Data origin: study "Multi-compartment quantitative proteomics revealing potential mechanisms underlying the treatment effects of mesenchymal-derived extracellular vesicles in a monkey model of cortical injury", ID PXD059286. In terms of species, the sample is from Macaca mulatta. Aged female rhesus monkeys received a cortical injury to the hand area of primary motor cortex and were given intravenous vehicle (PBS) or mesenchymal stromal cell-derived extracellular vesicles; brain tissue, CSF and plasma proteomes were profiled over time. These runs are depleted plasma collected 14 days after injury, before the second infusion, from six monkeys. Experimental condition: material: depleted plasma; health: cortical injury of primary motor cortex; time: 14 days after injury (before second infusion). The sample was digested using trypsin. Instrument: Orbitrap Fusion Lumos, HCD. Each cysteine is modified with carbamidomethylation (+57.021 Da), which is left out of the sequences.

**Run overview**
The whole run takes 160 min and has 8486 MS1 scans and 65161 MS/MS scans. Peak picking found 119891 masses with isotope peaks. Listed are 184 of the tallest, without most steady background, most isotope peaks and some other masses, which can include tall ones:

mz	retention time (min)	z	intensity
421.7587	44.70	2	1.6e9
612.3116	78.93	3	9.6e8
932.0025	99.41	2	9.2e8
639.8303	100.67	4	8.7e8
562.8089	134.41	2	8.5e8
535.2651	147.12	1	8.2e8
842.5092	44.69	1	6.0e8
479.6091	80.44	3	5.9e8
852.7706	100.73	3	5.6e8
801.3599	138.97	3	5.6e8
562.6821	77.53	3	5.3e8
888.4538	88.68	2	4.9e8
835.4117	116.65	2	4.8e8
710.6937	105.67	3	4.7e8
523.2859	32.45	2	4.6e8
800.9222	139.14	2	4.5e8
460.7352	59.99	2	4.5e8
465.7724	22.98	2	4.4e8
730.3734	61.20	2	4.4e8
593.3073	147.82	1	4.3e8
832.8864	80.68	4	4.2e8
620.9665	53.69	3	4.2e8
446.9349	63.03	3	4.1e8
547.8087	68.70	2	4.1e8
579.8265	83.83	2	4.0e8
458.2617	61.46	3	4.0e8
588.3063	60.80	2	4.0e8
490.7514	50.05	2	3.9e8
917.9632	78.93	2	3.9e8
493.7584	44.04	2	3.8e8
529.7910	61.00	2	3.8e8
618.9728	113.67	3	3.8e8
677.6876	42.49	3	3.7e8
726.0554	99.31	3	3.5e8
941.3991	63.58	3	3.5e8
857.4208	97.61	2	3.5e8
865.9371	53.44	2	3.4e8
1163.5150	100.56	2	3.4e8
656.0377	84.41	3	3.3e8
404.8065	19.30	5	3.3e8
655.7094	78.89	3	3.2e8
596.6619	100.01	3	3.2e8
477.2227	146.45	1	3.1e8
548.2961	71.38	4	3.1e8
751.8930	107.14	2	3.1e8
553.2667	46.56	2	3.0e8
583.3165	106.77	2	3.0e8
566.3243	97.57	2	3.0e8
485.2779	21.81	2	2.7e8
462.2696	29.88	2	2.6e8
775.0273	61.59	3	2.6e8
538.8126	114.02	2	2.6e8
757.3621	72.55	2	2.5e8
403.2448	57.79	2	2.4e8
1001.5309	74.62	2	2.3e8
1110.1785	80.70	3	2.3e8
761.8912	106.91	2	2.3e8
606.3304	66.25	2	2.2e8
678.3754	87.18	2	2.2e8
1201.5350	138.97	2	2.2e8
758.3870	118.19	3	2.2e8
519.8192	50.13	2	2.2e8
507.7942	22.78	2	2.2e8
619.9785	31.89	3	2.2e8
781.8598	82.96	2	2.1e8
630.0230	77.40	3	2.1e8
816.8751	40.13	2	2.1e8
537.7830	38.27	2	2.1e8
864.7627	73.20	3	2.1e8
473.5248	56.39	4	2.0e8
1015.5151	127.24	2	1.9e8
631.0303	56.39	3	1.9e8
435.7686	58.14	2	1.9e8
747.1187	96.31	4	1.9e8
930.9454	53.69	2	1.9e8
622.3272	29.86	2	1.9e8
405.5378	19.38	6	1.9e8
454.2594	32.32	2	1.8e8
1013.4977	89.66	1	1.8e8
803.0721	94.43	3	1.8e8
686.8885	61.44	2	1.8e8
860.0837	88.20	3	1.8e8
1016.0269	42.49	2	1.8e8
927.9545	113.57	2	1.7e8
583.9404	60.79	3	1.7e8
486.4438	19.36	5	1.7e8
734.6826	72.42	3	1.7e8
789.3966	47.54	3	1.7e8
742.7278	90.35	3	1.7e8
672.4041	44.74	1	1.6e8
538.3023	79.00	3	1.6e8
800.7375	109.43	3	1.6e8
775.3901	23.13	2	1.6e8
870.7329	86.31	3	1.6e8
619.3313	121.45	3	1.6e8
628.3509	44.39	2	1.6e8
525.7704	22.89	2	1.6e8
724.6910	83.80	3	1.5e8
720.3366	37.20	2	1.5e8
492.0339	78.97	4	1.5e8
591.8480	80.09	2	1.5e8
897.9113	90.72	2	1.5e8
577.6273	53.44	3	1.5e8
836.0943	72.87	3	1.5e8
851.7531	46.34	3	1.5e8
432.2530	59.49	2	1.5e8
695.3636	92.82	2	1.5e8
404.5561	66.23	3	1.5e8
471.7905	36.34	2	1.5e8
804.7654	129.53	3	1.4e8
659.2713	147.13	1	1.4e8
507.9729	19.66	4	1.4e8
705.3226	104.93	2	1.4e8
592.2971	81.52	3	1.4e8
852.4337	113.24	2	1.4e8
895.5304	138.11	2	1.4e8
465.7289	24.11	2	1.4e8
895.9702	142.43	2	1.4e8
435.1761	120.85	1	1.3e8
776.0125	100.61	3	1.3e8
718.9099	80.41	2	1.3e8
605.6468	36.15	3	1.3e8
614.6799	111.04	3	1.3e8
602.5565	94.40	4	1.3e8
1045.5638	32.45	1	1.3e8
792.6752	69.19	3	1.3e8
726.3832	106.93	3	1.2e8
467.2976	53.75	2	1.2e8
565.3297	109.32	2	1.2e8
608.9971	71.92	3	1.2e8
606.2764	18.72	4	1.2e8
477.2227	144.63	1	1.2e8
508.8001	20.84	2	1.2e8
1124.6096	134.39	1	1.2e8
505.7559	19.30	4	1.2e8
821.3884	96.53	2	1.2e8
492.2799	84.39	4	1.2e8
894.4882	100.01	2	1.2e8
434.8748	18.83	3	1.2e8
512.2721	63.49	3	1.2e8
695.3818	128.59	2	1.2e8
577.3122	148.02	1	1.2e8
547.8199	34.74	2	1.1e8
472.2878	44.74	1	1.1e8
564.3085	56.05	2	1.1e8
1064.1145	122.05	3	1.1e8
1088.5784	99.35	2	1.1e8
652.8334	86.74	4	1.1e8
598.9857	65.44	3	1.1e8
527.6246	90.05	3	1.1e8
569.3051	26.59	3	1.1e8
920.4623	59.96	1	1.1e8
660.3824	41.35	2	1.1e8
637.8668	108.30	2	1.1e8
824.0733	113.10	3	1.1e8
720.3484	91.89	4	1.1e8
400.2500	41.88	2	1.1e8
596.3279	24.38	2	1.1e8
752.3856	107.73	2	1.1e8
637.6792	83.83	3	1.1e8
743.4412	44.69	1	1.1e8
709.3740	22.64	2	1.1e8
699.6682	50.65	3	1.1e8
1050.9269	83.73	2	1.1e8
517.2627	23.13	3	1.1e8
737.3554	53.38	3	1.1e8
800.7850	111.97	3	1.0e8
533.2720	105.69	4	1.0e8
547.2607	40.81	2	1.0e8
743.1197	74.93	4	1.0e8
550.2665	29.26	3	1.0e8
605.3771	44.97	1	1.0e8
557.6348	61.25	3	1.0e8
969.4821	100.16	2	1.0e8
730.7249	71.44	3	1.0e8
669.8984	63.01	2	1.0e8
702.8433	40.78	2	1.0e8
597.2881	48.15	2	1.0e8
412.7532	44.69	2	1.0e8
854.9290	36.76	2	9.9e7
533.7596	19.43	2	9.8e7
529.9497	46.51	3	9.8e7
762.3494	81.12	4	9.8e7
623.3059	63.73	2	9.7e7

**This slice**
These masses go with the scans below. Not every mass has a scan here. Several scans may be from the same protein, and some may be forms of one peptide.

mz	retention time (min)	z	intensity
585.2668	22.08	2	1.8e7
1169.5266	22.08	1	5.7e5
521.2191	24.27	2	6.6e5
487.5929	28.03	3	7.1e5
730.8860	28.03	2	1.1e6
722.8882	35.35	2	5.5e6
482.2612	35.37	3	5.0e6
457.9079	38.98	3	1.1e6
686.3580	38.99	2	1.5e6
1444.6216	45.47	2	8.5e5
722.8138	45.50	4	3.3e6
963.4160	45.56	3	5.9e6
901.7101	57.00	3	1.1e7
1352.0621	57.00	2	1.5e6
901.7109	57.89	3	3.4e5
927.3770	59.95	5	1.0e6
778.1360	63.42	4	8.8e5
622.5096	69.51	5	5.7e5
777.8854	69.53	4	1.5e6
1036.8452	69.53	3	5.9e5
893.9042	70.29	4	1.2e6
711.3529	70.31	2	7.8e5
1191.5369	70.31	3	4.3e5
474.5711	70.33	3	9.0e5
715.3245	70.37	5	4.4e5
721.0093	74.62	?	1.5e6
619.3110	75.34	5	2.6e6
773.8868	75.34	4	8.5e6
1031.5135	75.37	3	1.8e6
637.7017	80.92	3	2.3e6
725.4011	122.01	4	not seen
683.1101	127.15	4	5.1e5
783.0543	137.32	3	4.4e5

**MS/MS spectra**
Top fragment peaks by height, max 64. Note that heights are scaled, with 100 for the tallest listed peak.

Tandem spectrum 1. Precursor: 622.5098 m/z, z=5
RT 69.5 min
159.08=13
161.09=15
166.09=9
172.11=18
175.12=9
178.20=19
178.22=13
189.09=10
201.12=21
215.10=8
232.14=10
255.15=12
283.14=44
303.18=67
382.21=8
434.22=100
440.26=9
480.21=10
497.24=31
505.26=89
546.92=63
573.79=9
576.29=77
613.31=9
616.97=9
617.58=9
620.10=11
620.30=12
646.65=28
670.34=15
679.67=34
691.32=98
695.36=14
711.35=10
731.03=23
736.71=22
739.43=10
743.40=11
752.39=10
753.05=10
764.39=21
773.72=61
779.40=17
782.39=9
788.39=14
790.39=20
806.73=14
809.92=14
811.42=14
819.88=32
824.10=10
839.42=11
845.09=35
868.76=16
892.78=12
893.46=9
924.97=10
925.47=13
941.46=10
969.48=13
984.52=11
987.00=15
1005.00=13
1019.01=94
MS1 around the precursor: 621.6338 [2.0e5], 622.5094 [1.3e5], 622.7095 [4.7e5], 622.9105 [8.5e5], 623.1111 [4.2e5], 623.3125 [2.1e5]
Possible peptides:
* TSAGM[Oxidation]RQPQLISRDWHGVPGQVDAAMAGR (confidence 90%)
Source protein: Vitronectin (EGK_08321, G7NGJ1)
Peak labels: 175.12 -> y1, 232.14 -> y2, 303.18 -> y3, 434.22 -> y4, 505.26 -> y5, 576.29 -> y6, 691.32 -> y7, 790.39 -> y8, 189.09 -> b2, 779.40 -> b14++, 969.48 -> b17++, 646.65 -> b17+++, 1019.01 -> b18++, 679.67 -> b18+++, 731.03 -> b20+++, 773.72 -> b21+++, 845.09 -> b23+++, 868.76 -> b24+++, 161.09 -> a2, 159.08 -> SA internal, 201.12 -> IS internal, 215.10 -> VD internal, 283.14 -> PGQ internal, 382.21 -> VPGQ internal, 497.24 -> PGQVD internal

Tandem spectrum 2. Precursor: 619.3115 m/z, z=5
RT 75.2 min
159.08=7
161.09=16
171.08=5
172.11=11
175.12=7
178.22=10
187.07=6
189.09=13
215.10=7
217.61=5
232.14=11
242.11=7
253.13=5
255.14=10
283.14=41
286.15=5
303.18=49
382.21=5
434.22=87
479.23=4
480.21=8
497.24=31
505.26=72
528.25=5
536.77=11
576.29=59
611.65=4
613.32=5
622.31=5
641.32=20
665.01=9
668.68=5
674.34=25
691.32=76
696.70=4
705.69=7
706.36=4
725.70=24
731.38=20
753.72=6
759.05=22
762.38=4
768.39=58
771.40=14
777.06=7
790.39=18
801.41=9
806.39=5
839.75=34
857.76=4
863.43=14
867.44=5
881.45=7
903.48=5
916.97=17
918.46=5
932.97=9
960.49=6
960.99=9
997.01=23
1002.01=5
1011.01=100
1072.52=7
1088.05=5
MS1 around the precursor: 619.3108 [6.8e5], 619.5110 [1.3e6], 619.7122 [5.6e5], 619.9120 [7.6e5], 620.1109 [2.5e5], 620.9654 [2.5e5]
Compared with scan 1, the neutral mass is about 15.99 Da lighter. The peaks in common include scan 1's y1, y2, y3, y4, y5, y6, y7 and y8. Shifted by that mass, divided by the ion's charge: that scan's b14++ to 771.40, b17+++ to 641.32, b18++ to 1011.01, b18+++ to 674.34, b20+++ to 725.70.
Possible peptides:
* TSAGMRQPQLISRDWHGVPGQVDAAMAGR (confidence 99%)
Source protein: Vitronectin (EGK_08321, G7NGJ1)
Peak labels: 175.12 -> y1, 232.14 -> y2, 303.18 -> y3, 434.22 -> y4, 217.61 -> y4++, 505.26 -> y5, 253.13 -> y5++, 576.29 -> y6, 691.32 -> y7, 790.39 -> y8, 1072.52 -> y11, 536.77 -> y11++, 189.09 -> b2, 479.23 -> b9++, 771.40 -> b14++, 932.97 -> b16++, 622.31 -> b16+++, 641.32 -> b17+++, 1011.01 -> b18++, 674.34 -> b18+++, 1088.05 -> b20++, 725.70 -> b20+++, 768.39 -> b21+++, 801.41 -> b22+++, 839.75 -> b23+++, 863.43 -> b24+++, 286.15 -> y3-NH3, 528.25 -> y11-NH3++, 171.08 -> b2-H2O, 242.11 -> b3-H2O, 1002.01 -> b18-H2O++, 161.09 -> a2, 159.08 -> SA internal, 187.07 -> DA internal, 215.10 -> VD internal, 283.14 -> PGQ internal, 382.21 -> VPGQ internal, 497.24 -> PGQVD internal

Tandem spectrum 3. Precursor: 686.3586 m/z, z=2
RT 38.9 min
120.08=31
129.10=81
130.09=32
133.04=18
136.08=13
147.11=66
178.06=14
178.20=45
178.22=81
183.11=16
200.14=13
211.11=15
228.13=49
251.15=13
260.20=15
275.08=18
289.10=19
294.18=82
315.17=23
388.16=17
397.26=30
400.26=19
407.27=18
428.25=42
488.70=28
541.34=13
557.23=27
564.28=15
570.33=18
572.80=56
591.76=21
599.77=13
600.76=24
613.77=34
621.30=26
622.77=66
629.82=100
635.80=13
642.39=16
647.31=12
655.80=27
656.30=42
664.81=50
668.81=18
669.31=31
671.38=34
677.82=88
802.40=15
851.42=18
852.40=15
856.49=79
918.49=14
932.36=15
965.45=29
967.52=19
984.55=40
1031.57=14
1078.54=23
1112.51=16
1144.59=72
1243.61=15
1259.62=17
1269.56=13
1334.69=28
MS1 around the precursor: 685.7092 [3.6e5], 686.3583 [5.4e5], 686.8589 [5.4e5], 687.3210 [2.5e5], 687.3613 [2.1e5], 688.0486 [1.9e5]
Possible peptides:
* INCQGKTYLFK (confidence 99%)
Source protein: Vitronectin (EGK_08321, G7NGJ1)
Peak labels: 147.11 -> y1, 294.18 -> y2, 407.27 -> y3, 570.33 -> y4, 671.38 -> y5, 856.49 -> y7, 984.55 -> y8, 1144.59 -> y9, 572.80 -> y9++, 629.82 -> y10++, 228.13 -> b2, 388.16 -> b3, 965.45 -> b8, 1078.54 -> b9, 129.10 -> y1-H2O, 130.09 -> y1-NH3, 967.52 -> y8-NH3, 564.28 -> y9-NH3++, 621.30 -> y10-NH3++, 211.11 -> b2-NH3, 200.14 -> a2, 275.08 -> NC internal, 289.10 -> CQ internal, 120.08 -> F immonium, 133.04 -> C(cam) immonium, 136.08 -> Y immonium

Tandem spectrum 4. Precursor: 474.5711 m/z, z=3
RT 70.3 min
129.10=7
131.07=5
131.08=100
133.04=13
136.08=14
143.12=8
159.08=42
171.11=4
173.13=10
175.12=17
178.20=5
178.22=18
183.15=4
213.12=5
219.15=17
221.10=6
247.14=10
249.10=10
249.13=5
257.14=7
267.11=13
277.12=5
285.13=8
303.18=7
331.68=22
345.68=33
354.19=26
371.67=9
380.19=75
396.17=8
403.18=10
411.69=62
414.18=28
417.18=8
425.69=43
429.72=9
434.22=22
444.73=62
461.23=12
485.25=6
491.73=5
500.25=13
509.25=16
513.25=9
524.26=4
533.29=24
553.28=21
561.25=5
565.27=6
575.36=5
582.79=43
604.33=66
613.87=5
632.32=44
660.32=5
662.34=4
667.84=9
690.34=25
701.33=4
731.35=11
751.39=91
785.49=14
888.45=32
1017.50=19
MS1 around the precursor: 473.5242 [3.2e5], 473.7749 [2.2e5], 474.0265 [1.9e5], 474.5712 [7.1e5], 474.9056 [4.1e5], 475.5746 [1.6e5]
Possible peptides:
* SAVFEHFAVMQR (confidence 99%)
Source protein: Vitronectin (EGK_08321, G7NGJ1)
Peak labels: 175.12 -> y1, 303.18 -> y2, 434.22 -> y3, 533.29 -> y4, 604.33 -> y5, 751.39 -> y6, 888.45 -> y7, 444.73 -> y7++, 1017.50 -> y8, 509.25 -> y8++, 582.79 -> y9++, 632.32 -> y10++, 667.84 -> y11++, 159.08 -> b2, 500.25 -> y8-H2O++, 131.08 -> a2, 143.12 -> AV-CO internal, 171.11 -> AV internal, 219.15 -> VF-CO internal, 247.14 -> VF internal, 249.10 -> EH-H2O internal, 249.13 -> FE-CO internal, 257.14 -> HF-CO internal, 267.11 -> EH internal, 277.12 -> FE internal, 285.13 -> HF internal, 396.17 -> FEH-H2O internal, 414.18 -> FEH internal, 513.25 -> VFEH internal, 561.25 -> FEHF internal

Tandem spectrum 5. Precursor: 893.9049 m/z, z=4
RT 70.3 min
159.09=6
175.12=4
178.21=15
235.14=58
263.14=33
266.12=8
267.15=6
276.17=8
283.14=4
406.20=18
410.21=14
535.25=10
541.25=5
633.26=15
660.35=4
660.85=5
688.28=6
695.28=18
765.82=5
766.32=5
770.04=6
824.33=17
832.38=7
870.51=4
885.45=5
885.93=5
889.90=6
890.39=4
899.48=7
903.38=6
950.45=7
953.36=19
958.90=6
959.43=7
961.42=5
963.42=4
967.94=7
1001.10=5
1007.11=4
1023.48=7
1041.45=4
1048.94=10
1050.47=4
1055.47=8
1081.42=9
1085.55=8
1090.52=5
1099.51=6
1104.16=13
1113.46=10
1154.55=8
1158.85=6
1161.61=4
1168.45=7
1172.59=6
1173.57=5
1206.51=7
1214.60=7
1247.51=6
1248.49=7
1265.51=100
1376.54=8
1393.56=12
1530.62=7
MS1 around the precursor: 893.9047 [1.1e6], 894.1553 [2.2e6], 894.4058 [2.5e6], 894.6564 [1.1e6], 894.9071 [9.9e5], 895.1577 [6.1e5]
Possible peptides:
* VYFFKGKQYWEYQFQHQPSQEECEGSSR (confidence 99%)
Source protein: a variant or close relative of Vitronectin (EGK_08321, G7NGJ1)
Peak labels: 175.12 -> y1, 406.20 -> y4, 535.25 -> y5, 695.28 -> y6, 824.33 -> y7, 953.36 -> y8, 1081.42 -> y9, 1168.45 -> y10, 1265.51 -> y11, 633.26 -> y11++, 1393.56 -> y12, 1530.62 -> y13, 765.82 -> y13++, 903.38 -> y15++, 1048.94 -> y17++, 1113.46 -> y18++, 1206.51 -> y19++, 963.42 -> y23+++, 1104.16 -> y26+++, 263.14 -> b2, 410.21 -> b3, 1161.61 -> b9, 1090.52 -> b16++, 1154.55 -> b17++, 770.04 -> b17+++, 1247.51 -> y11-H2O, 1248.49 -> y11-NH3, 1376.54 -> y12-NH3, 688.28 -> y12-H2O++, 958.90 -> y16-NH3++, 235.14 -> a2, 266.12 -> QH internal, 276.17 -> FK internal, 541.25 -> QFQH internal, 159.09 -> W immonium, 766.32 -> y13++ M+1

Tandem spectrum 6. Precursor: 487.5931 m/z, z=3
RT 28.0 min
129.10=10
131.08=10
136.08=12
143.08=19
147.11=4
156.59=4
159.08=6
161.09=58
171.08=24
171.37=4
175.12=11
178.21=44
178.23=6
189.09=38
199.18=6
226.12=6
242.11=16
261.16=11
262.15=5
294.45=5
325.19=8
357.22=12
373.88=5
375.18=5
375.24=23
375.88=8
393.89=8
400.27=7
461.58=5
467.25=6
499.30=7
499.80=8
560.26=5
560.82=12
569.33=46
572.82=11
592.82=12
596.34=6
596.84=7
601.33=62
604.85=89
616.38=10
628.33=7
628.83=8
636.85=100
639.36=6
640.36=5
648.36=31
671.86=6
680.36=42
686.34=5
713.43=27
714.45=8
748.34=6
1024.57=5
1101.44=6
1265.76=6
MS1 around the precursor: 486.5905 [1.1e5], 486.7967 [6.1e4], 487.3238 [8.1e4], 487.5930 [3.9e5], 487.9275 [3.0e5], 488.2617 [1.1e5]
Possible peptides:
* TSAGM[Oxidation]RQPQLISR (confidence 99%)
Source protein: Vitronectin (EGK_08321, G7NGJ1)
Peak labels: 175.12 -> y1, 262.15 -> y2, 375.24 -> y3, 616.38 -> y5, 713.43 -> y6, 357.22 -> y6++, 499.30 -> y8++, 572.82 -> y9++, 601.33 -> y10++, 636.85 -> y11++, 680.36 -> y12++, 189.09 -> b2, 748.34 -> b7, 569.33 -> y10-CH4SO++, 592.82 -> y10-NH3++, 604.85 -> y11-CH4SO++, 628.33 -> y11-NH3++, 648.36 -> y12-CH4SO++, 171.08 -> b2-H2O, 242.11 -> b3-H2O, 161.09 -> a2, 131.08 -> SA-CO internal, 159.08 -> SA internal, 226.12 -> QP internal, 499.80 -> y8++ M+1, 628.83 -> y11-NH3++ M+1

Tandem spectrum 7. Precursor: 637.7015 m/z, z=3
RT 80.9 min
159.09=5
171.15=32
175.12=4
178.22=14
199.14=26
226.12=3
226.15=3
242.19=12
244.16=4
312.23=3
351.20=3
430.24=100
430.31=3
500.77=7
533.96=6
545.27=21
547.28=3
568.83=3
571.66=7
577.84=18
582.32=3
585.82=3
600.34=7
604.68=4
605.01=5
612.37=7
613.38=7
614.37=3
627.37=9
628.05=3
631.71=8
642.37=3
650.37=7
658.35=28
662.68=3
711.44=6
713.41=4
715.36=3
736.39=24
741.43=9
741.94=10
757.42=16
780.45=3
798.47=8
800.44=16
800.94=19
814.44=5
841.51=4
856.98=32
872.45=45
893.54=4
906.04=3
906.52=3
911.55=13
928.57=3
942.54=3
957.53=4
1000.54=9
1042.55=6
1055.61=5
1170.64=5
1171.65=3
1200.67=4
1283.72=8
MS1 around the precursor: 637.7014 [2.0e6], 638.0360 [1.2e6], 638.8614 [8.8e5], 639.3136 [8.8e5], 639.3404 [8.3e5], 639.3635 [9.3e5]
Possible peptides:
* VVLKGDVSLKDVIDPASR (confidence 75%)
Peak labels: 175.12 -> y1, 430.24 -> y4, 545.27 -> y5, 658.35 -> y6, 757.42 -> y7, 872.45 -> y8, 1000.54 -> y9, 500.77 -> y9++, 1200.67 -> y11, 650.37 -> y12++, 736.39 -> y14++, 800.44 -> y15++, 533.96 -> y15+++, 856.98 -> y16++, 571.66 -> y16+++, 906.52 -> y17++, 604.68 -> y17+++, 199.14 -> b2, 312.23 -> b3, 612.37 -> b6, 711.44 -> b7, 798.47 -> b8, 911.55 -> b9, 577.84 -> b11++, 627.37 -> b12++, 741.43 -> b14++, 893.54 -> b9-H2O, 171.15 -> a2, 242.19 -> LK internal, 605.01 -> y17+++ M+1, 741.94 -> b14++ M+1, 800.94 -> y15++ M+1

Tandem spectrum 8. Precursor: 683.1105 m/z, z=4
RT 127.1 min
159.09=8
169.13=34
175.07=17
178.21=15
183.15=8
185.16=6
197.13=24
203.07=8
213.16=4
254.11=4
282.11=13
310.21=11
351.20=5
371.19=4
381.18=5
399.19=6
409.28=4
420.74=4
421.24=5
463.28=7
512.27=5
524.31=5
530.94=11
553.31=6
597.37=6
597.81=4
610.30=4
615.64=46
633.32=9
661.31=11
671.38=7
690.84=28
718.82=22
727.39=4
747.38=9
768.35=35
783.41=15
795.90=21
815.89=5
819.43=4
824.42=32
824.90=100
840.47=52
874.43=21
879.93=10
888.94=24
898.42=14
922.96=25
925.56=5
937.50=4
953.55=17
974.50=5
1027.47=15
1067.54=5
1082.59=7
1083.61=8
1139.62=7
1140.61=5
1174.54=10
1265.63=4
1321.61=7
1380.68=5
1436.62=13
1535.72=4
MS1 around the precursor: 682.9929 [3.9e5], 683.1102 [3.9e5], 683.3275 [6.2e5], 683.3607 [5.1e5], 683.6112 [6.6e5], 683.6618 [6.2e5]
Possible peptides:
* LIRDVWGIEGPIDAAFTRINCQGK (confidence 90%)
Source protein: Vitronectin (EGK_08321, G7NGJ1)
Peak labels: 597.81 -> y10++, 1265.63 -> y11, 633.32 -> y11++, 1380.68 -> y12, 690.84 -> y12++, 747.38 -> y13++, 795.90 -> y14++, 530.94 -> y14+++, 824.42 -> y15++, 888.94 -> y16++, 597.37 -> b5, 840.47 -> b7, 420.74 -> b7++, 953.55 -> b8, 1082.59 -> b9, 1139.62 -> b10, 879.93 -> y16-H2O++, 925.56 -> a8, 371.19 -> IDAA internal, 159.09 -> W immonium, 1083.61 -> b9 M+1
Likely co-fragmented peptide: DSPVLVDFFEDTESYRK/3 at m/z 682.99, with 203.07 -> b2, 399.19 -> b4, 512.27 -> b5, 553.31 -> y4, 898.42 -> y7, 1027.47 -> y8, 1174.54 -> y9, 1321.61 -> y10, 1436.62 -> y11

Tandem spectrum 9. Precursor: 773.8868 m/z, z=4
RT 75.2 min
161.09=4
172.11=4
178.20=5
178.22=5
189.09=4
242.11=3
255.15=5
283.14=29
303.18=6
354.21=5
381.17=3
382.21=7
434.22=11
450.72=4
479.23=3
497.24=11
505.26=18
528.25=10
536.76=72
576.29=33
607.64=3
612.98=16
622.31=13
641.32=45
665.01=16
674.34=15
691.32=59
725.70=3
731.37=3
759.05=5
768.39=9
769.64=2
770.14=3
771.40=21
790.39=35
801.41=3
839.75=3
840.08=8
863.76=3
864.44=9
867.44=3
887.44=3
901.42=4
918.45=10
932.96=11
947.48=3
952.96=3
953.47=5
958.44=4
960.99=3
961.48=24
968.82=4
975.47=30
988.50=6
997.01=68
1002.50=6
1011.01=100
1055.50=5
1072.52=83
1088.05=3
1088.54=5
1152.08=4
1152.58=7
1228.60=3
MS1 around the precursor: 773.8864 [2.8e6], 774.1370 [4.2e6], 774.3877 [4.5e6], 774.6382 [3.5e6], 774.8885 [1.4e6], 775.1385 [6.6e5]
The same neutral mass as scan 2, at another charge and at about the same time. Recurring here: scan 2's y3, y4, y5, y6, y7, y8, y11 and y11++.
Possible peptides:
* TSAGMRQPQLISRDWHGVPGQVDAAMAGR (confidence 99%)
Source protein: Vitronectin (EGK_08321, G7NGJ1)
Peak labels: 303.18 -> y3, 434.22 -> y4, 505.26 -> y5, 576.29 -> y6, 691.32 -> y7, 790.39 -> y8, 918.45 -> y9, 975.47 -> y10, 1072.52 -> y11, 536.76 -> y11++, 1228.60 -> y13, 968.82 -> y27+++, 189.09 -> b2, 479.23 -> b9++, 771.40 -> b14++, 864.44 -> b15++, 932.96 -> b16++, 622.31 -> b16+++, 961.48 -> b17++, 641.32 -> b17+++, 1011.01 -> b18++, 674.34 -> b18+++, 1088.05 -> b20++, 725.70 -> b20+++, 1152.08 -> b21++, 768.39 -> b21+++, 801.41 -> b22+++, 839.75 -> b23+++, 901.42 -> y9-NH3, 450.72 -> y9-H2O++, 958.44 -> y10-NH3, 1055.50 -> y11-NH3, 528.25 -> y11-NH3++, 242.11 -> b3-H2O, 952.96 -> b17-NH3++, 1002.50 -> b18-NH3++, 161.09 -> a2, 283.14 -> PGQ internal, 381.17 -> WHG internal, 382.21 -> VPGQ internal, 497.24 -> PGQVD internal, 840.08 -> b23+++ M+1, 953.47 -> b17-NH3++ M+1, 1088.54 -> b20++ M+1, 1152.58 -> b21++ M+1

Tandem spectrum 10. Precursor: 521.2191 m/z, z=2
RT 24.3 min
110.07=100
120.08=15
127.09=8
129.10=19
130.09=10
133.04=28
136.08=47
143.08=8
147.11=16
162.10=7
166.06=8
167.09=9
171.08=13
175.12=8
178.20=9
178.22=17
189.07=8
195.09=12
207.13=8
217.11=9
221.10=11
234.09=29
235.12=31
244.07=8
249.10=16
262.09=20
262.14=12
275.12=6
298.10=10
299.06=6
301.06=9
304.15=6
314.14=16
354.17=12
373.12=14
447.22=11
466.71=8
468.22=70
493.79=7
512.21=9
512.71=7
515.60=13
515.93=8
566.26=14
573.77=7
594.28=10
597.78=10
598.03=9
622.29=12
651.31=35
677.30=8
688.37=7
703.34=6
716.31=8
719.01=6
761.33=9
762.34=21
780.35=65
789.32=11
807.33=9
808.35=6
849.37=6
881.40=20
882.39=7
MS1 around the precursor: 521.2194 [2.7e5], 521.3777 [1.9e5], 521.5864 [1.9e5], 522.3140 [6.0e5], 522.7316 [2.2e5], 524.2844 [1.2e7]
Possible peptides:
* CTEGFNADK (confidence 99%)
Source protein: Vitronectin (EGK_08321, G7NGJ1)
Peak labels: 147.11 -> y1, 262.14 -> y2, 447.22 -> y4, 594.28 -> y5, 651.31 -> y6, 780.35 -> y7, 881.40 -> y8, 262.09 -> b2, 129.10 -> y1-H2O, 130.09 -> y1-NH3, 762.34 -> y7-H2O, 244.07 -> b2-H2O, 373.12 -> b3-H2O, 133.04 -> a1, 234.09 -> a2, 512.21 -> precursor-H2O++, 512.71 -> precursor-NH3++, 120.08 -> F immonium

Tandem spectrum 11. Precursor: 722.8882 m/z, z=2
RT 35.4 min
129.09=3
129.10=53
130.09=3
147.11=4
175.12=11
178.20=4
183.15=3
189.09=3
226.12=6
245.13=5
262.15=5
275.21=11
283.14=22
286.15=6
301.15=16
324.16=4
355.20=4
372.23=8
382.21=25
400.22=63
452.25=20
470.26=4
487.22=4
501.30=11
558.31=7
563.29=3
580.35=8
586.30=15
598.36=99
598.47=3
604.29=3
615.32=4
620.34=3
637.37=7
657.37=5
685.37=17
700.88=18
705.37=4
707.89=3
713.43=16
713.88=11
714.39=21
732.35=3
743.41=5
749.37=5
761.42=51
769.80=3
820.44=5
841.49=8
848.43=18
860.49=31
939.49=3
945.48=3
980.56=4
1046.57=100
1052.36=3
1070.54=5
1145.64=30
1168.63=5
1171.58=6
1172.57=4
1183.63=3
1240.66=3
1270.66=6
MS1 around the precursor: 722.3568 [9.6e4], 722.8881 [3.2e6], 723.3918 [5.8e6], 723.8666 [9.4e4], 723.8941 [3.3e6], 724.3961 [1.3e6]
Compared with scan 6, the neutral mass is about 16.00 Da lighter. Shared peaks include that scan's b2, y1, y2 and y6. Shifted by that mass: that scan's b7 to 732.35.
Possible peptides:
* TSAGMRQPQLISR (confidence 99%)
Source protein: Vitronectin (EGK_08321, G7NGJ1)
Peak labels: 175.12 -> y1, 262.15 -> y2, 713.43 -> y6, 841.49 -> y7, 189.09 -> b2, 604.29 -> b6, 732.35 -> b7, 1070.54 -> b10, 1183.63 -> b11, 1270.66 -> b12, 245.13 -> y2-NH3, 598.36 -> y5-H2O, 980.56 -> y8-NH3, 1168.63 -> y10-NH3, 620.34 -> y11-NH3++, 713.88 -> precursor-H2O++, 714.39 -> precursor-NH3++
Likely co-fragmented peptide: GDKVWVYPPEKK/2 at m/z 723.39, with 147.11 -> y1, 275.21 -> y2, 301.15 -> b3, 400.22 -> b4, 501.30 -> y4, 586.30 -> b5, 685.37 -> b6, 761.42 -> y6, 848.43 -> b7, 860.49 -> y7, 945.48 -> b8, 1046.57 -> y8, 1145.64 -> y9, 1171.58 -> b10

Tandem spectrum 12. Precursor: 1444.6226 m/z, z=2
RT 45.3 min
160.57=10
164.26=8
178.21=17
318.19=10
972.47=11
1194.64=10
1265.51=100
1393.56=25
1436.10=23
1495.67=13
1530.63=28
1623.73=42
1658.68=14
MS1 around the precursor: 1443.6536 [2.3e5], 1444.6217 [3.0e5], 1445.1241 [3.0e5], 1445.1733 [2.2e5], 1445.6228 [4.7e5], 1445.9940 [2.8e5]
Compared with scan 5, the neutral mass is about 684.36 Da lighter. Recurring here: that scan's y11, y12 and y13.
Possible peptides:
* GKQYWEYQFQHQPSQEECEGSSR (confidence 60%)
Source protein: Vitronectin (EGK_08321, G7NGJ1), if the peptide is right
Peak labels: 1265.51 -> y11, 1393.56 -> y12, 1530.63 -> y13, 1658.68 -> y14, 1495.67 -> b11, 1623.73 -> b12, 1436.10 -> precursor-NH3++

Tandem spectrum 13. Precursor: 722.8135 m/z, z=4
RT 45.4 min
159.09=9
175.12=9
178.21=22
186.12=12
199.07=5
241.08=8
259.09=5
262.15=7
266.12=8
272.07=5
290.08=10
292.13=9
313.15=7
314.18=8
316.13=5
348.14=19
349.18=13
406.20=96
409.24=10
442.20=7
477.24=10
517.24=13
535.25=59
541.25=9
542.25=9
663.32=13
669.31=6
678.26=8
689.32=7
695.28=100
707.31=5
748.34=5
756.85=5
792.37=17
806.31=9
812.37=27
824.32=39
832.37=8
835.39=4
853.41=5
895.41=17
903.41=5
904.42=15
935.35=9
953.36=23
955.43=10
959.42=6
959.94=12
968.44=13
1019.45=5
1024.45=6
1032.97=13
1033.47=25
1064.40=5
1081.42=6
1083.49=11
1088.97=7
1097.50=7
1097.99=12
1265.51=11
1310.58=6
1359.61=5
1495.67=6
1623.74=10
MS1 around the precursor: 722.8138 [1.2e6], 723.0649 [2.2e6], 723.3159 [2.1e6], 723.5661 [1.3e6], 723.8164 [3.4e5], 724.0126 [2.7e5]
Compared with scan 5, this peptide measures about 684.37 Da lighter. Recurring here: scan 5's y1, y4, y5, y6, y7, y8, y9 and y11. Shifted by that mass, divided by the ion's charge: scan 5's b9 to 477.24 (b4 here), b16++ to 748.34 (b11++ here), b17++ to 812.37 (b12++ here).
Possible peptides:
* GKQYWEYQFQHQPSQEECEGSSR (confidence 99%)
Source protein: Vitronectin (EGK_08321, G7NGJ1)
Peak labels: 175.12 -> y1, 262.15 -> y2, 349.18 -> y3, 406.20 -> y4, 535.25 -> y5, 695.28 -> y6, 348.14 -> y6++, 824.32 -> y7, 953.36 -> y8, 1081.42 -> y9, 1265.51 -> y11, 186.12 -> b2, 314.18 -> b3, 477.24 -> b4, 663.32 -> b5, 792.37 -> b6, 955.43 -> b7, 1083.49 -> b8, 542.25 -> b8++, 1495.67 -> b11, 748.34 -> b11++, 1623.74 -> b12, 812.37 -> b12++, 904.42 -> b14++, 968.44 -> b15++, 1032.97 -> b16++, 1097.50 -> b17++, 517.24 -> y5-H2O, 678.26 -> y6-NH3, 806.31 -> y7-H2O, 935.35 -> y8-H2O, 1064.40 -> y9-NH3, 895.41 -> b14-H2O++, 959.94 -> b15-NH3++, 1024.45 -> b16-NH3++, 1088.97 -> b17-NH3++, 241.08 -> EE-H2O internal, 259.09 -> EE internal, 266.12 -> QH internal, 272.07 -> EC-H2O internal, 290.08 -> EC internal, 292.13 -> QY internal, 313.15 -> QPS internal, 316.13 -> WE internal, 442.20 -> PSQE internal, 541.25 -> QFQH internal, 159.09 -> W immonium, 1033.47 -> b16++ M+1

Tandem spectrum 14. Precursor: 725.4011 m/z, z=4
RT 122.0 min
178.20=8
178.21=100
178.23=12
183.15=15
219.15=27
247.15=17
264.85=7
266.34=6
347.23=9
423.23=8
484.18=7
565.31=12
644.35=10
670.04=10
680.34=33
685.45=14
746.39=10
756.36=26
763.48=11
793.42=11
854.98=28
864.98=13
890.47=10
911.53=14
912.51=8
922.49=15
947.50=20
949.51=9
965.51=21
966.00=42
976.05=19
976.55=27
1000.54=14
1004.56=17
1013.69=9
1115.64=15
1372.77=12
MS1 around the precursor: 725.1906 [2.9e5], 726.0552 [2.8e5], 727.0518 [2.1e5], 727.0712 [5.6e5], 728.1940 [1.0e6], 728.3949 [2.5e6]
Possible peptides:
* AVRPGYPKLIRDVWGIEGPIDAAFTR isolated at M+1 (confidence 90%)
Source protein: Vitronectin (EGK_08321, G7NGJ1)
Peak labels: 423.23 -> y3, 565.31 -> y5, 680.34 -> y6, 793.42 -> y7, 890.47 -> y8, 947.50 -> y9, 644.35 -> b6, 854.98 -> b15++, 911.53 -> b16++, 976.05 -> b17++, 1004.56 -> b18++, 670.04 -> b18+++, 949.51 -> y17-H2O++, 976.55 -> b17++ M+1

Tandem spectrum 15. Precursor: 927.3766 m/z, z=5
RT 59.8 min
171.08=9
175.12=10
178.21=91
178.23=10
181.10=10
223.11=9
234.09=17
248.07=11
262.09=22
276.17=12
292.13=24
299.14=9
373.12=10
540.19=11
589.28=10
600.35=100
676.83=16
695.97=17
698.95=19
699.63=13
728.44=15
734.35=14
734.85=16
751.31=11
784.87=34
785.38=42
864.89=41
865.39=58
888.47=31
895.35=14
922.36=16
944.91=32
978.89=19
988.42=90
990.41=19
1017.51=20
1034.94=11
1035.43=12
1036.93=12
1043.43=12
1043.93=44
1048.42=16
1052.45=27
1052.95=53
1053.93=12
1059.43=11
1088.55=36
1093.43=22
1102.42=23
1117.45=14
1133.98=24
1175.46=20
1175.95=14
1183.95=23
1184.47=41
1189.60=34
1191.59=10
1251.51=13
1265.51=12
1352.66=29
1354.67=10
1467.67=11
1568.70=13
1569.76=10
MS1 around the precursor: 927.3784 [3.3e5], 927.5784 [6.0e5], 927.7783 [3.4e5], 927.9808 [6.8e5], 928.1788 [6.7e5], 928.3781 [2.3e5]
Possible peptides:
* CTEGFNADKKCQCDELCSYYQSCCTDYTAECKPQVTR (confidence 99%)
Source protein: Vitronectin (EGK_08321, G7NGJ1)
Peak labels: 175.12 -> y1, 276.17 -> y2, 600.35 -> y5, 728.44 -> y6, 888.47 -> y7, 1017.51 -> y8, 1088.55 -> y9, 1189.60 -> y10, 1352.66 -> y11, 676.83 -> y11++, 734.35 -> y12++, 784.87 -> y13++, 864.89 -> y14++, 944.91 -> y15++, 988.42 -> y16++, 1052.45 -> y17++, 1133.98 -> y18++, 262.09 -> b2, 922.36 -> b15++, 978.89 -> b16++, 1102.42 -> b18++, 1183.95 -> b19++, 1265.51 -> b20++, 1043.43 -> y17-H2O++, 1043.93 -> y17-NH3++, 373.12 -> b3-H2O, 1093.43 -> b18-H2O++, 1175.46 -> b19-NH3++, 234.09 -> a2, 248.07 -> CS internal, 292.13 -> YQ internal, 734.85 -> y12++ M+1, 785.38 -> y13++ M+1, 865.39 -> y14++ M+1, 1052.95 -> y17++ M+1, 1184.47 -> b19++ M+1

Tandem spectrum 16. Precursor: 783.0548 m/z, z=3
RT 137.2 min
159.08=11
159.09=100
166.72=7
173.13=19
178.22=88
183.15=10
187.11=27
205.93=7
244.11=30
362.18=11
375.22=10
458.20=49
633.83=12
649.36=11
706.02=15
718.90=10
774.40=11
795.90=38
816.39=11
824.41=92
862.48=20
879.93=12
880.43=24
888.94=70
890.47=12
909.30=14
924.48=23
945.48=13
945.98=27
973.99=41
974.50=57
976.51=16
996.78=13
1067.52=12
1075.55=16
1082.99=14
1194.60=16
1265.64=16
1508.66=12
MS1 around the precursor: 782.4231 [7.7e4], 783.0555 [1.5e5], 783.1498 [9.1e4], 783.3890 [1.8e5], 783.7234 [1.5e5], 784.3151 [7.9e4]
Relative to scan 8, the neutral mass is about 382.27 Da lighter. The peaks in common include scan 8's y11, y14++, y15++ and y16++. Shifted by that mass: scan 8's b7 to 458.20 (b4 here).
Possible peptides:
* DVWGIEGPIDAAFTRINCQGK (confidence 90%)
Source protein: Vitronectin (EGK_08321, G7NGJ1)
Peak labels: 976.51 -> y8, 1194.60 -> y10, 1265.64 -> y11, 795.90 -> y14++, 824.41 -> y15++, 888.94 -> y16++, 945.48 -> y17++, 973.99 -> y18++, 458.20 -> b4, 879.93 -> y16-H2O++, 880.43 -> y16-NH3++, 187.11 -> a2, 244.11 -> WG internal, 159.09 -> W immonium, 945.98 -> y17++ M+1, 974.50 -> y18++ M+1

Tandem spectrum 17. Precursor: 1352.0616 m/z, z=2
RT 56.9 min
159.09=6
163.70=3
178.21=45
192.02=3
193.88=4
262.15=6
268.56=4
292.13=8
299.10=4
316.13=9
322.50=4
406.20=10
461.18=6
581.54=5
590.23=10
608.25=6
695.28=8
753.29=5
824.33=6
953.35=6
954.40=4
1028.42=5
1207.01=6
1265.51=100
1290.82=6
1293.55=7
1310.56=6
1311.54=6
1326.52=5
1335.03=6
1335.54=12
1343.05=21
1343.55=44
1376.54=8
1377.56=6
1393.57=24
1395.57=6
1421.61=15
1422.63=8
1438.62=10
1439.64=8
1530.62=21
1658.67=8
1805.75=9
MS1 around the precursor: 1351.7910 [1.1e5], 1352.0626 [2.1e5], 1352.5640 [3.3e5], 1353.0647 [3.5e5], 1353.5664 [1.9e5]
Against scan 13, this peptide measures about 185.12 Da lighter. The peaks in common include scan 13's y2, y4, y6, y7, y8 and y11. Moved by the same mass: that scan's b4 to 292.13 (b2 here), b11 to 1310.56 (b9 here), b12 to 1438.62 (b10 here).
Possible peptides:
* QYWEYQFQHQPSQEECEGSSR (confidence 99%)
Source protein: Vitronectin (EGK_08321, G7NGJ1)
Peak labels: 262.15 -> y2, 406.20 -> y4, 695.28 -> y6, 824.33 -> y7, 953.35 -> y8, 1265.51 -> y11, 1393.57 -> y12, 1530.62 -> y13, 1658.67 -> y14, 1805.75 -> y15, 292.13 -> b2, 1310.56 -> b9, 1438.62 -> b10, 1376.54 -> y12-NH3, 461.18 -> b3-NH3, 590.23 -> b4-NH3, 753.29 -> b5-NH3, 1028.42 -> b7-NH3, 1421.61 -> b10-NH3, 1343.05 -> precursor-H2O++, 1343.55 -> precursor-NH3++, 316.13 -> WE internal, 159.09 -> W immonium

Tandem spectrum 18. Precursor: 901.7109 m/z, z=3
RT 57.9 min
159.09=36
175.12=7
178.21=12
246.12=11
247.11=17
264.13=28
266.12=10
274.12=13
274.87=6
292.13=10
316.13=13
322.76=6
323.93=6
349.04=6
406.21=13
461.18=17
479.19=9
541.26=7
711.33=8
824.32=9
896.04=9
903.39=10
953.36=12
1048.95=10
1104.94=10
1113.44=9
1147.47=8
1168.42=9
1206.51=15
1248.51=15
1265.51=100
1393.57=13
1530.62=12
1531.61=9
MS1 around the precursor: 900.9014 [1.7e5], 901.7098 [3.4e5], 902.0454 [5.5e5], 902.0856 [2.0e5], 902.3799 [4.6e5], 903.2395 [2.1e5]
The same neutral mass as scan 17, at another charge. Recurring here: scan 17's b2, y4, y7, y8, y11, y12 and y13.
Possible peptides:
* QYWEYQFQHQPSQEECEGSSR (confidence 99%)
Source protein: Vitronectin (EGK_08321, G7NGJ1)
Peak labels: 175.12 -> y1, 406.21 -> y4, 824.32 -> y7, 953.36 -> y8, 1265.51 -> y11, 1393.57 -> y12, 1530.62 -> y13, 903.39 -> y15++, 1048.95 -> y17++, 1113.44 -> y18++, 1206.51 -> y19++, 292.13 -> b2, 1104.94 -> y18-NH3++, 274.12 -> b2-H2O, 461.18 -> b3-NH3, 264.13 -> a2, 896.04 -> precursor-NH3+++, 266.12 -> QH internal, 316.13 -> WE internal, 479.19 -> YWE internal, 541.26 -> QFQH internal, 159.09 -> W immonium

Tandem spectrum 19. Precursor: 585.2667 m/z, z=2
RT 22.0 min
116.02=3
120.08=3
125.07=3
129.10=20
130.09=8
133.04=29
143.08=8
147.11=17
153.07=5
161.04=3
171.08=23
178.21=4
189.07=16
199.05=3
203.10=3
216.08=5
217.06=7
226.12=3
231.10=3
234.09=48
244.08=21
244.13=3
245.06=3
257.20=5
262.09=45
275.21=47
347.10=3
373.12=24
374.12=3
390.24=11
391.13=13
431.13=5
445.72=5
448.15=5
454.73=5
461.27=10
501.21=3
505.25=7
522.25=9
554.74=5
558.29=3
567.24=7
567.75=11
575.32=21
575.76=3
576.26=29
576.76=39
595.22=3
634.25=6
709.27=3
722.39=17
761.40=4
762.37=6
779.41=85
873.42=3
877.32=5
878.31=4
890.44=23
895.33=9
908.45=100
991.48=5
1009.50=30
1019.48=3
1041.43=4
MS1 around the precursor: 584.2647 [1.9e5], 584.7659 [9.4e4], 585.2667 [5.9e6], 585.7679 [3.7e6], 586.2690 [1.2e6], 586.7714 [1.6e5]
Against scan 10, the neutral mass is about 128.10 Da heavier. The peaks in common include that scan's b2 and y1. Moved by the same mass: that scan's y2 to 390.24 (y3 here), y4 to 575.32 (y5 here), y5 to 722.39 (y6 here), y6 to 779.41 (y7 here), y7 to 908.45 (y8 here).
Possible peptides:
* CTEGFNADKK (confidence 99%)
Source protein: Vitronectin (EGK_08321, G7NGJ1)
Peak labels: 147.11 -> y1, 275.21 -> y2, 390.24 -> y3, 461.27 -> y4, 575.32 -> y5, 722.39 -> y6, 779.41 -> y7, 908.45 -> y8, 454.73 -> y8++, 1009.50 -> y9, 505.25 -> y9++, 262.09 -> b2, 391.13 -> b3, 448.15 -> b4, 595.22 -> b5, 709.27 -> b6, 895.33 -> b8, 129.10 -> y1-H2O, 130.09 -> y1-NH3, 257.20 -> y2-H2O, 558.29 -> y5-NH3, 761.40 -> y7-H2O, 890.44 -> y8-H2O, 445.72 -> y8-H2O++, 991.48 -> y9-H2O, 244.08 -> b2-H2O, 373.12 -> b3-H2O, 877.32 -> b8-H2O, 878.31 -> b8-NH3, 133.04 -> a1, 234.09 -> a2, 576.26 -> precursor-H2O++, 576.76 -> precursor-NH3++, 203.10 -> TE-CO internal, 231.10 -> TE internal, 244.13 -> DK internal, 120.08 -> F immonium

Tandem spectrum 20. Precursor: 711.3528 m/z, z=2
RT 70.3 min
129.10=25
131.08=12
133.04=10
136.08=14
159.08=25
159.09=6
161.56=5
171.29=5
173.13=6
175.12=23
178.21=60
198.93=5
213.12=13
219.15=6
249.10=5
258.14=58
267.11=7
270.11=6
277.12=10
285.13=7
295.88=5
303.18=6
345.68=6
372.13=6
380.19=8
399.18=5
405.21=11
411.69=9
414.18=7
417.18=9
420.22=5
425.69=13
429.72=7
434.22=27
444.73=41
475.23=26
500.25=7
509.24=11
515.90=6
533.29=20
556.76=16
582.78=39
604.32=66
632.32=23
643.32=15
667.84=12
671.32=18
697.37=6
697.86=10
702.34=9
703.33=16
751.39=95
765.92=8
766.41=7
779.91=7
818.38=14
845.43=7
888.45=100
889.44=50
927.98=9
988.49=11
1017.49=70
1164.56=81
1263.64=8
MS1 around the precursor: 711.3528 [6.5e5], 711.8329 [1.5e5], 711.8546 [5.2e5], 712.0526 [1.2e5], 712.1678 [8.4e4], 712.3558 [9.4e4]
Same neutral mass as scan 4, in a different charge state and at about the same time. The peaks in common include that scan's y5, y6, y7, y7++, y8, y9++, y10++ and y11++.
Possible peptides:
* SAVFEHFAVMQR (confidence 99%)
Source protein: Vitronectin (EGK_08321, G7NGJ1)
Peak labels: 175.12 -> y1, 303.18 -> y2, 434.22 -> y3, 533.29 -> y4, 604.32 -> y5, 751.39 -> y6, 888.45 -> y7, 444.73 -> y7++, 1017.49 -> y8, 1164.56 -> y9, 582.78 -> y9++, 1263.64 -> y10, 632.32 -> y10++, 667.84 -> y11++, 159.08 -> b2, 258.14 -> b3, 405.21 -> b4, 671.32 -> b6, 818.38 -> b7, 988.49 -> b9, 500.25 -> y8-H2O++, 131.08 -> a2, 643.32 -> a6, 249.10 -> EH-H2O internal, 267.11 -> EH internal, 277.12 -> FE internal, 285.13 -> HF internal, 414.18 -> FEH internal

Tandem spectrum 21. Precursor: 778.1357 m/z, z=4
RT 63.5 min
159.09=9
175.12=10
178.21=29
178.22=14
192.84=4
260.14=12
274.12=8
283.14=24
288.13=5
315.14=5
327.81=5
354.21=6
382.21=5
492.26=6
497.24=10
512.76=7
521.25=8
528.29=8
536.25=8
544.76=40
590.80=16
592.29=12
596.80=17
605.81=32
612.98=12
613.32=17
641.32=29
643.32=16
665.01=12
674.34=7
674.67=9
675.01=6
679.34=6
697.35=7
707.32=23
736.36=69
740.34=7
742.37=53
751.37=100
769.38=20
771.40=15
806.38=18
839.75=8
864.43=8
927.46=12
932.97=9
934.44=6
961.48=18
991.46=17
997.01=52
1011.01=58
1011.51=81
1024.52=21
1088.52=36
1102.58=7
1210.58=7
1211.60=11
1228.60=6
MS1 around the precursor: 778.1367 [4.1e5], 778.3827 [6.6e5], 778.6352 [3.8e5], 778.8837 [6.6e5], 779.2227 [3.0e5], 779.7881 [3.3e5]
Possible peptides:
* TSAGMRQPQLISRDWHGVPGQVDAAM[Oxidation]AGR isolated at M+1 (confidence 90%)
Source protein: Vitronectin (EGK_08321, G7NGJ1)
Peak labels: 175.12 -> y1, 521.25 -> y5, 592.29 -> y6, 707.32 -> y7, 806.38 -> y8, 934.44 -> y9, 991.46 -> y10, 1088.52 -> y11, 544.76 -> y11++, 771.40 -> b14++, 932.97 -> b16++, 961.48 -> b17++, 641.32 -> b17+++, 1011.01 -> b18++, 674.34 -> b18+++, 839.75 -> b23+++, 528.29 -> y6-CH4SO, 288.13 -> y6-NH3++, 643.32 -> y7-CH4SO, 1024.52 -> y11-CH4SO, 512.76 -> y11-CH4SO++, 536.25 -> y11-NH3++, 283.14 -> PGQ internal, 382.21 -> VPGQ internal, 497.24 -> PGQVD internal, 159.09 -> W immonium, 1011.51 -> b18++ M+1

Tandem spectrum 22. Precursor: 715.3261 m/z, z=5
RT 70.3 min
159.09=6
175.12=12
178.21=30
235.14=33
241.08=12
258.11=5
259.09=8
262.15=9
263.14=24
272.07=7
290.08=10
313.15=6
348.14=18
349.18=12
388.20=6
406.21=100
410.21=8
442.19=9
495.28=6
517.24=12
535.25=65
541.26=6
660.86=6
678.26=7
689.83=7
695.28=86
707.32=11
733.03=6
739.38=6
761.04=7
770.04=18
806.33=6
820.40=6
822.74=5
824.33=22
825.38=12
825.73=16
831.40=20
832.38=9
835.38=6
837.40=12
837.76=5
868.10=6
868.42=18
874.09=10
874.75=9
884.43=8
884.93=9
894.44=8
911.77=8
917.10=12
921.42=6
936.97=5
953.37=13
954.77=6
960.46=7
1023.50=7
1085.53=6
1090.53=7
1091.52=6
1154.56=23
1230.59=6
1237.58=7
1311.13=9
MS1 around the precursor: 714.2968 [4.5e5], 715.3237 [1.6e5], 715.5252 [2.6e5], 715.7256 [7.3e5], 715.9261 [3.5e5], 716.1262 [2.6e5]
Same neutral mass as scan 5, at another charge and at about the same time. The peaks in common include that scan's b17++, b17+++, y1, y4, y5, y6, y7 and y8.
Possible peptides:
* VYFFKGKQYWEYQFQHQPSQEECEGSSR (confidence 99%)
Source protein: a variant or close relative of Vitronectin (EGK_08321, G7NGJ1)
Peak labels: 175.12 -> y1, 262.15 -> y2, 349.18 -> y3, 406.21 -> y4, 535.25 -> y5, 695.28 -> y6, 348.14 -> y6++, 824.33 -> y7, 953.37 -> y8, 263.14 -> b2, 410.21 -> b3, 820.40 -> b12++, 884.43 -> b13++, 1090.53 -> b16++, 1154.56 -> b17++, 770.04 -> b17+++, 831.40 -> b19+++, 874.09 -> b20+++, 917.10 -> b21+++, 388.20 -> y4-H2O, 517.24 -> y5-H2O, 1237.58 -> b19-H2O++, 235.14 -> a2, 241.08 -> EE-H2O internal, 258.11 -> QE internal, 259.09 -> EE internal, 272.07 -> EC-H2O internal, 290.08 -> EC internal, 313.15 -> QPS internal, 442.19 -> PSQE internal, 159.09 -> W immonium, 884.93 -> b13++ M+1

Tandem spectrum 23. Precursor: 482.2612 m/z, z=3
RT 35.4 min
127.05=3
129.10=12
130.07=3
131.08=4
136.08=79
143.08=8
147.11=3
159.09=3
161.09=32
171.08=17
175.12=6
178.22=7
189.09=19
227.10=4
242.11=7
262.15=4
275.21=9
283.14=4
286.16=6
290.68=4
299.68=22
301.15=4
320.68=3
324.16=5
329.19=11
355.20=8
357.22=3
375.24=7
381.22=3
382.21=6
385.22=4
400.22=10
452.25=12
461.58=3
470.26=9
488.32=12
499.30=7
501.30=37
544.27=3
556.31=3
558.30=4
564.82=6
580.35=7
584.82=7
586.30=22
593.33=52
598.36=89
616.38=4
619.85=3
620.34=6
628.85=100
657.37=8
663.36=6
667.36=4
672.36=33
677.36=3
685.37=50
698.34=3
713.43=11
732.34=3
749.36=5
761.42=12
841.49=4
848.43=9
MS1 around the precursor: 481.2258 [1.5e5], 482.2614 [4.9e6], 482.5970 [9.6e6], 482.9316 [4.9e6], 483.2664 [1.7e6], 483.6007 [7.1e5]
Same neutral mass as scan 11, at another charge and at about the same time. Shared peaks include that scan's b2, b7, y1, y2, y6 and y7.
Possible peptides:
* TSAGMRQPQLISR (confidence 99%)
Source protein: Vitronectin (EGK_08321, G7NGJ1)
Peak labels: 175.12 -> y1, 262.15 -> y2, 375.24 -> y3, 488.32 -> y4, 616.38 -> y5, 713.43 -> y6, 357.22 -> y6++, 841.49 -> y7, 499.30 -> y8++, 564.82 -> y9++, 593.33 -> y10++, 628.85 -> y11++, 672.36 -> y12++, 189.09 -> b2, 732.34 -> b7, 556.31 -> y9-NH3++, 584.82 -> y10-NH3++, 619.85 -> y11-H2O++, 620.34 -> y11-NH3++, 663.36 -> y12-H2O++, 171.08 -> b2-H2O, 242.11 -> b3-H2O, 161.09 -> a2
Likely co-fragmented peptide: GDKVWVYPPEKK/3 at m/z 482.60, with 147.11 -> y1, 275.21 -> y2, 301.15 -> b3, 400.22 -> b4, 501.30 -> y4, 586.30 -> b5, 598.36 -> y5, 685.37 -> b6, 761.42 -> y6, 848.43 -> b7

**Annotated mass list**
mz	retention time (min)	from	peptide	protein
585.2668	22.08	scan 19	CTEGFNADKK	Vitronectin (G7NGJ1)
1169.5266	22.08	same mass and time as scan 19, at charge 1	CTEGFNADKK	Vitronectin (G7NGJ1)
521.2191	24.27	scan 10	CTEGFNADK	Vitronectin (G7NGJ1)
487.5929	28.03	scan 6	TSAGM[Oxidation]RQPQLISR	Vitronectin (G7NGJ1)
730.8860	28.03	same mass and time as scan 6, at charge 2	TSAGM[Oxidation]RQPQLISR	Vitronectin (G7NGJ1)
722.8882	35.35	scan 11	TSAGMRQPQLISR	Vitronectin (G7NGJ1)
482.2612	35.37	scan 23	TSAGMRQPQLISR	Vitronectin (G7NGJ1)
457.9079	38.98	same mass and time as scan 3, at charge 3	INCQGKTYLFK	Vitronectin (G7NGJ1)
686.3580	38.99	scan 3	INCQGKTYLFK	Vitronectin (G7NGJ1)
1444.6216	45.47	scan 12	GKQYWEYQFQHQPSQEECEGSSR (uncertain)	Vitronectin (G7NGJ1), if the peptide is right
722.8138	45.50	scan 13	GKQYWEYQFQHQPSQEECEGSSR	Vitronectin (G7NGJ1)
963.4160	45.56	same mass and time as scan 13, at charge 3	GKQYWEYQFQHQPSQEECEGSSR	Vitronectin (G7NGJ1)
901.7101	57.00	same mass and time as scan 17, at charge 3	QYWEYQFQHQPSQEECEGSSR	Vitronectin (G7NGJ1)
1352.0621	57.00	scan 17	QYWEYQFQHQPSQEECEGSSR	Vitronectin (G7NGJ1)
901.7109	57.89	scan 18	QYWEYQFQHQPSQEECEGSSR	Vitronectin (G7NGJ1)
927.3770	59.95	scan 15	CTEGFNADKKCQCDELCSYYQSCCTDYTAECKPQVTR	Vitronectin (G7NGJ1)
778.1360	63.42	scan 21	TSAGMRQPQLISRDWHGVPGQVDAAM[Oxidation]AGR isolated at M+1	Vitronectin (G7NGJ1)
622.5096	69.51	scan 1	TSAGM[Oxidation]RQPQLISRDWHGVPGQVDAAMAGR	Vitronectin (G7NGJ1)
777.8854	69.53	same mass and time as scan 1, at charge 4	TSAGM[Oxidation]RQPQLISRDWHGVPGQVDAAMAGR	Vitronectin (G7NGJ1)
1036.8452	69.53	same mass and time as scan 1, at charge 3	TSAGM[Oxidation]RQPQLISRDWHGVPGQVDAAMAGR	Vitronectin (G7NGJ1)
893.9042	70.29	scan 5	VYFFKGKQYWEYQFQHQPSQEECEGSSR	a variant or close relative of Vitronectin (G7NGJ1)
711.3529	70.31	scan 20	SAVFEHFAVMQR	Vitronectin (G7NGJ1)
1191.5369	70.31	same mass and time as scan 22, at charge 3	VYFFKGKQYWEYQFQHQPSQEECEGSSR	a variant or close relative of Vitronectin (G7NGJ1)
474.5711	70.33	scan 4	SAVFEHFAVMQR	Vitronectin (G7NGJ1)
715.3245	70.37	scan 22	VYFFKGKQYWEYQFQHQPSQEECEGSSR	a variant or close relative of Vitronectin (G7NGJ1)
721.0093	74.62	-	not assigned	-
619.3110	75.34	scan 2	TSAGMRQPQLISRDWHGVPGQVDAAMAGR	Vitronectin (G7NGJ1)
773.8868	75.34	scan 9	TSAGMRQPQLISRDWHGVPGQVDAAMAGR	Vitronectin (G7NGJ1)
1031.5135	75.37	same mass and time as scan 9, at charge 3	TSAGMRQPQLISRDWHGVPGQVDAAMAGR	Vitronectin (G7NGJ1)
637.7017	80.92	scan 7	VVLKGDVSLKDVIDPASR (uncertain)	-
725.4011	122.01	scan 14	AVRPGYPKLIRDVWGIEGPIDAAFTR isolated at M+1	Vitronectin (G7NGJ1)
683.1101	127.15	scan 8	LIRDVWGIEGPIDAAFTRINCQGK	Vitronectin (G7NGJ1)
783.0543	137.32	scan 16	DVWGIEGPIDAAFTRINCQGK	Vitronectin (G7NGJ1)

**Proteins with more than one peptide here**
- Scans 1, 2, 3, 4, 5, 6, 8, 9, 10, 11, 13, 14, 15, 16, 17, 18, 19, 20, 21, 22 and 23: 13 peptides of Vitronectin (EGK_08321, G7NGJ1) or of its close relatives. Scan 12 may belong here too.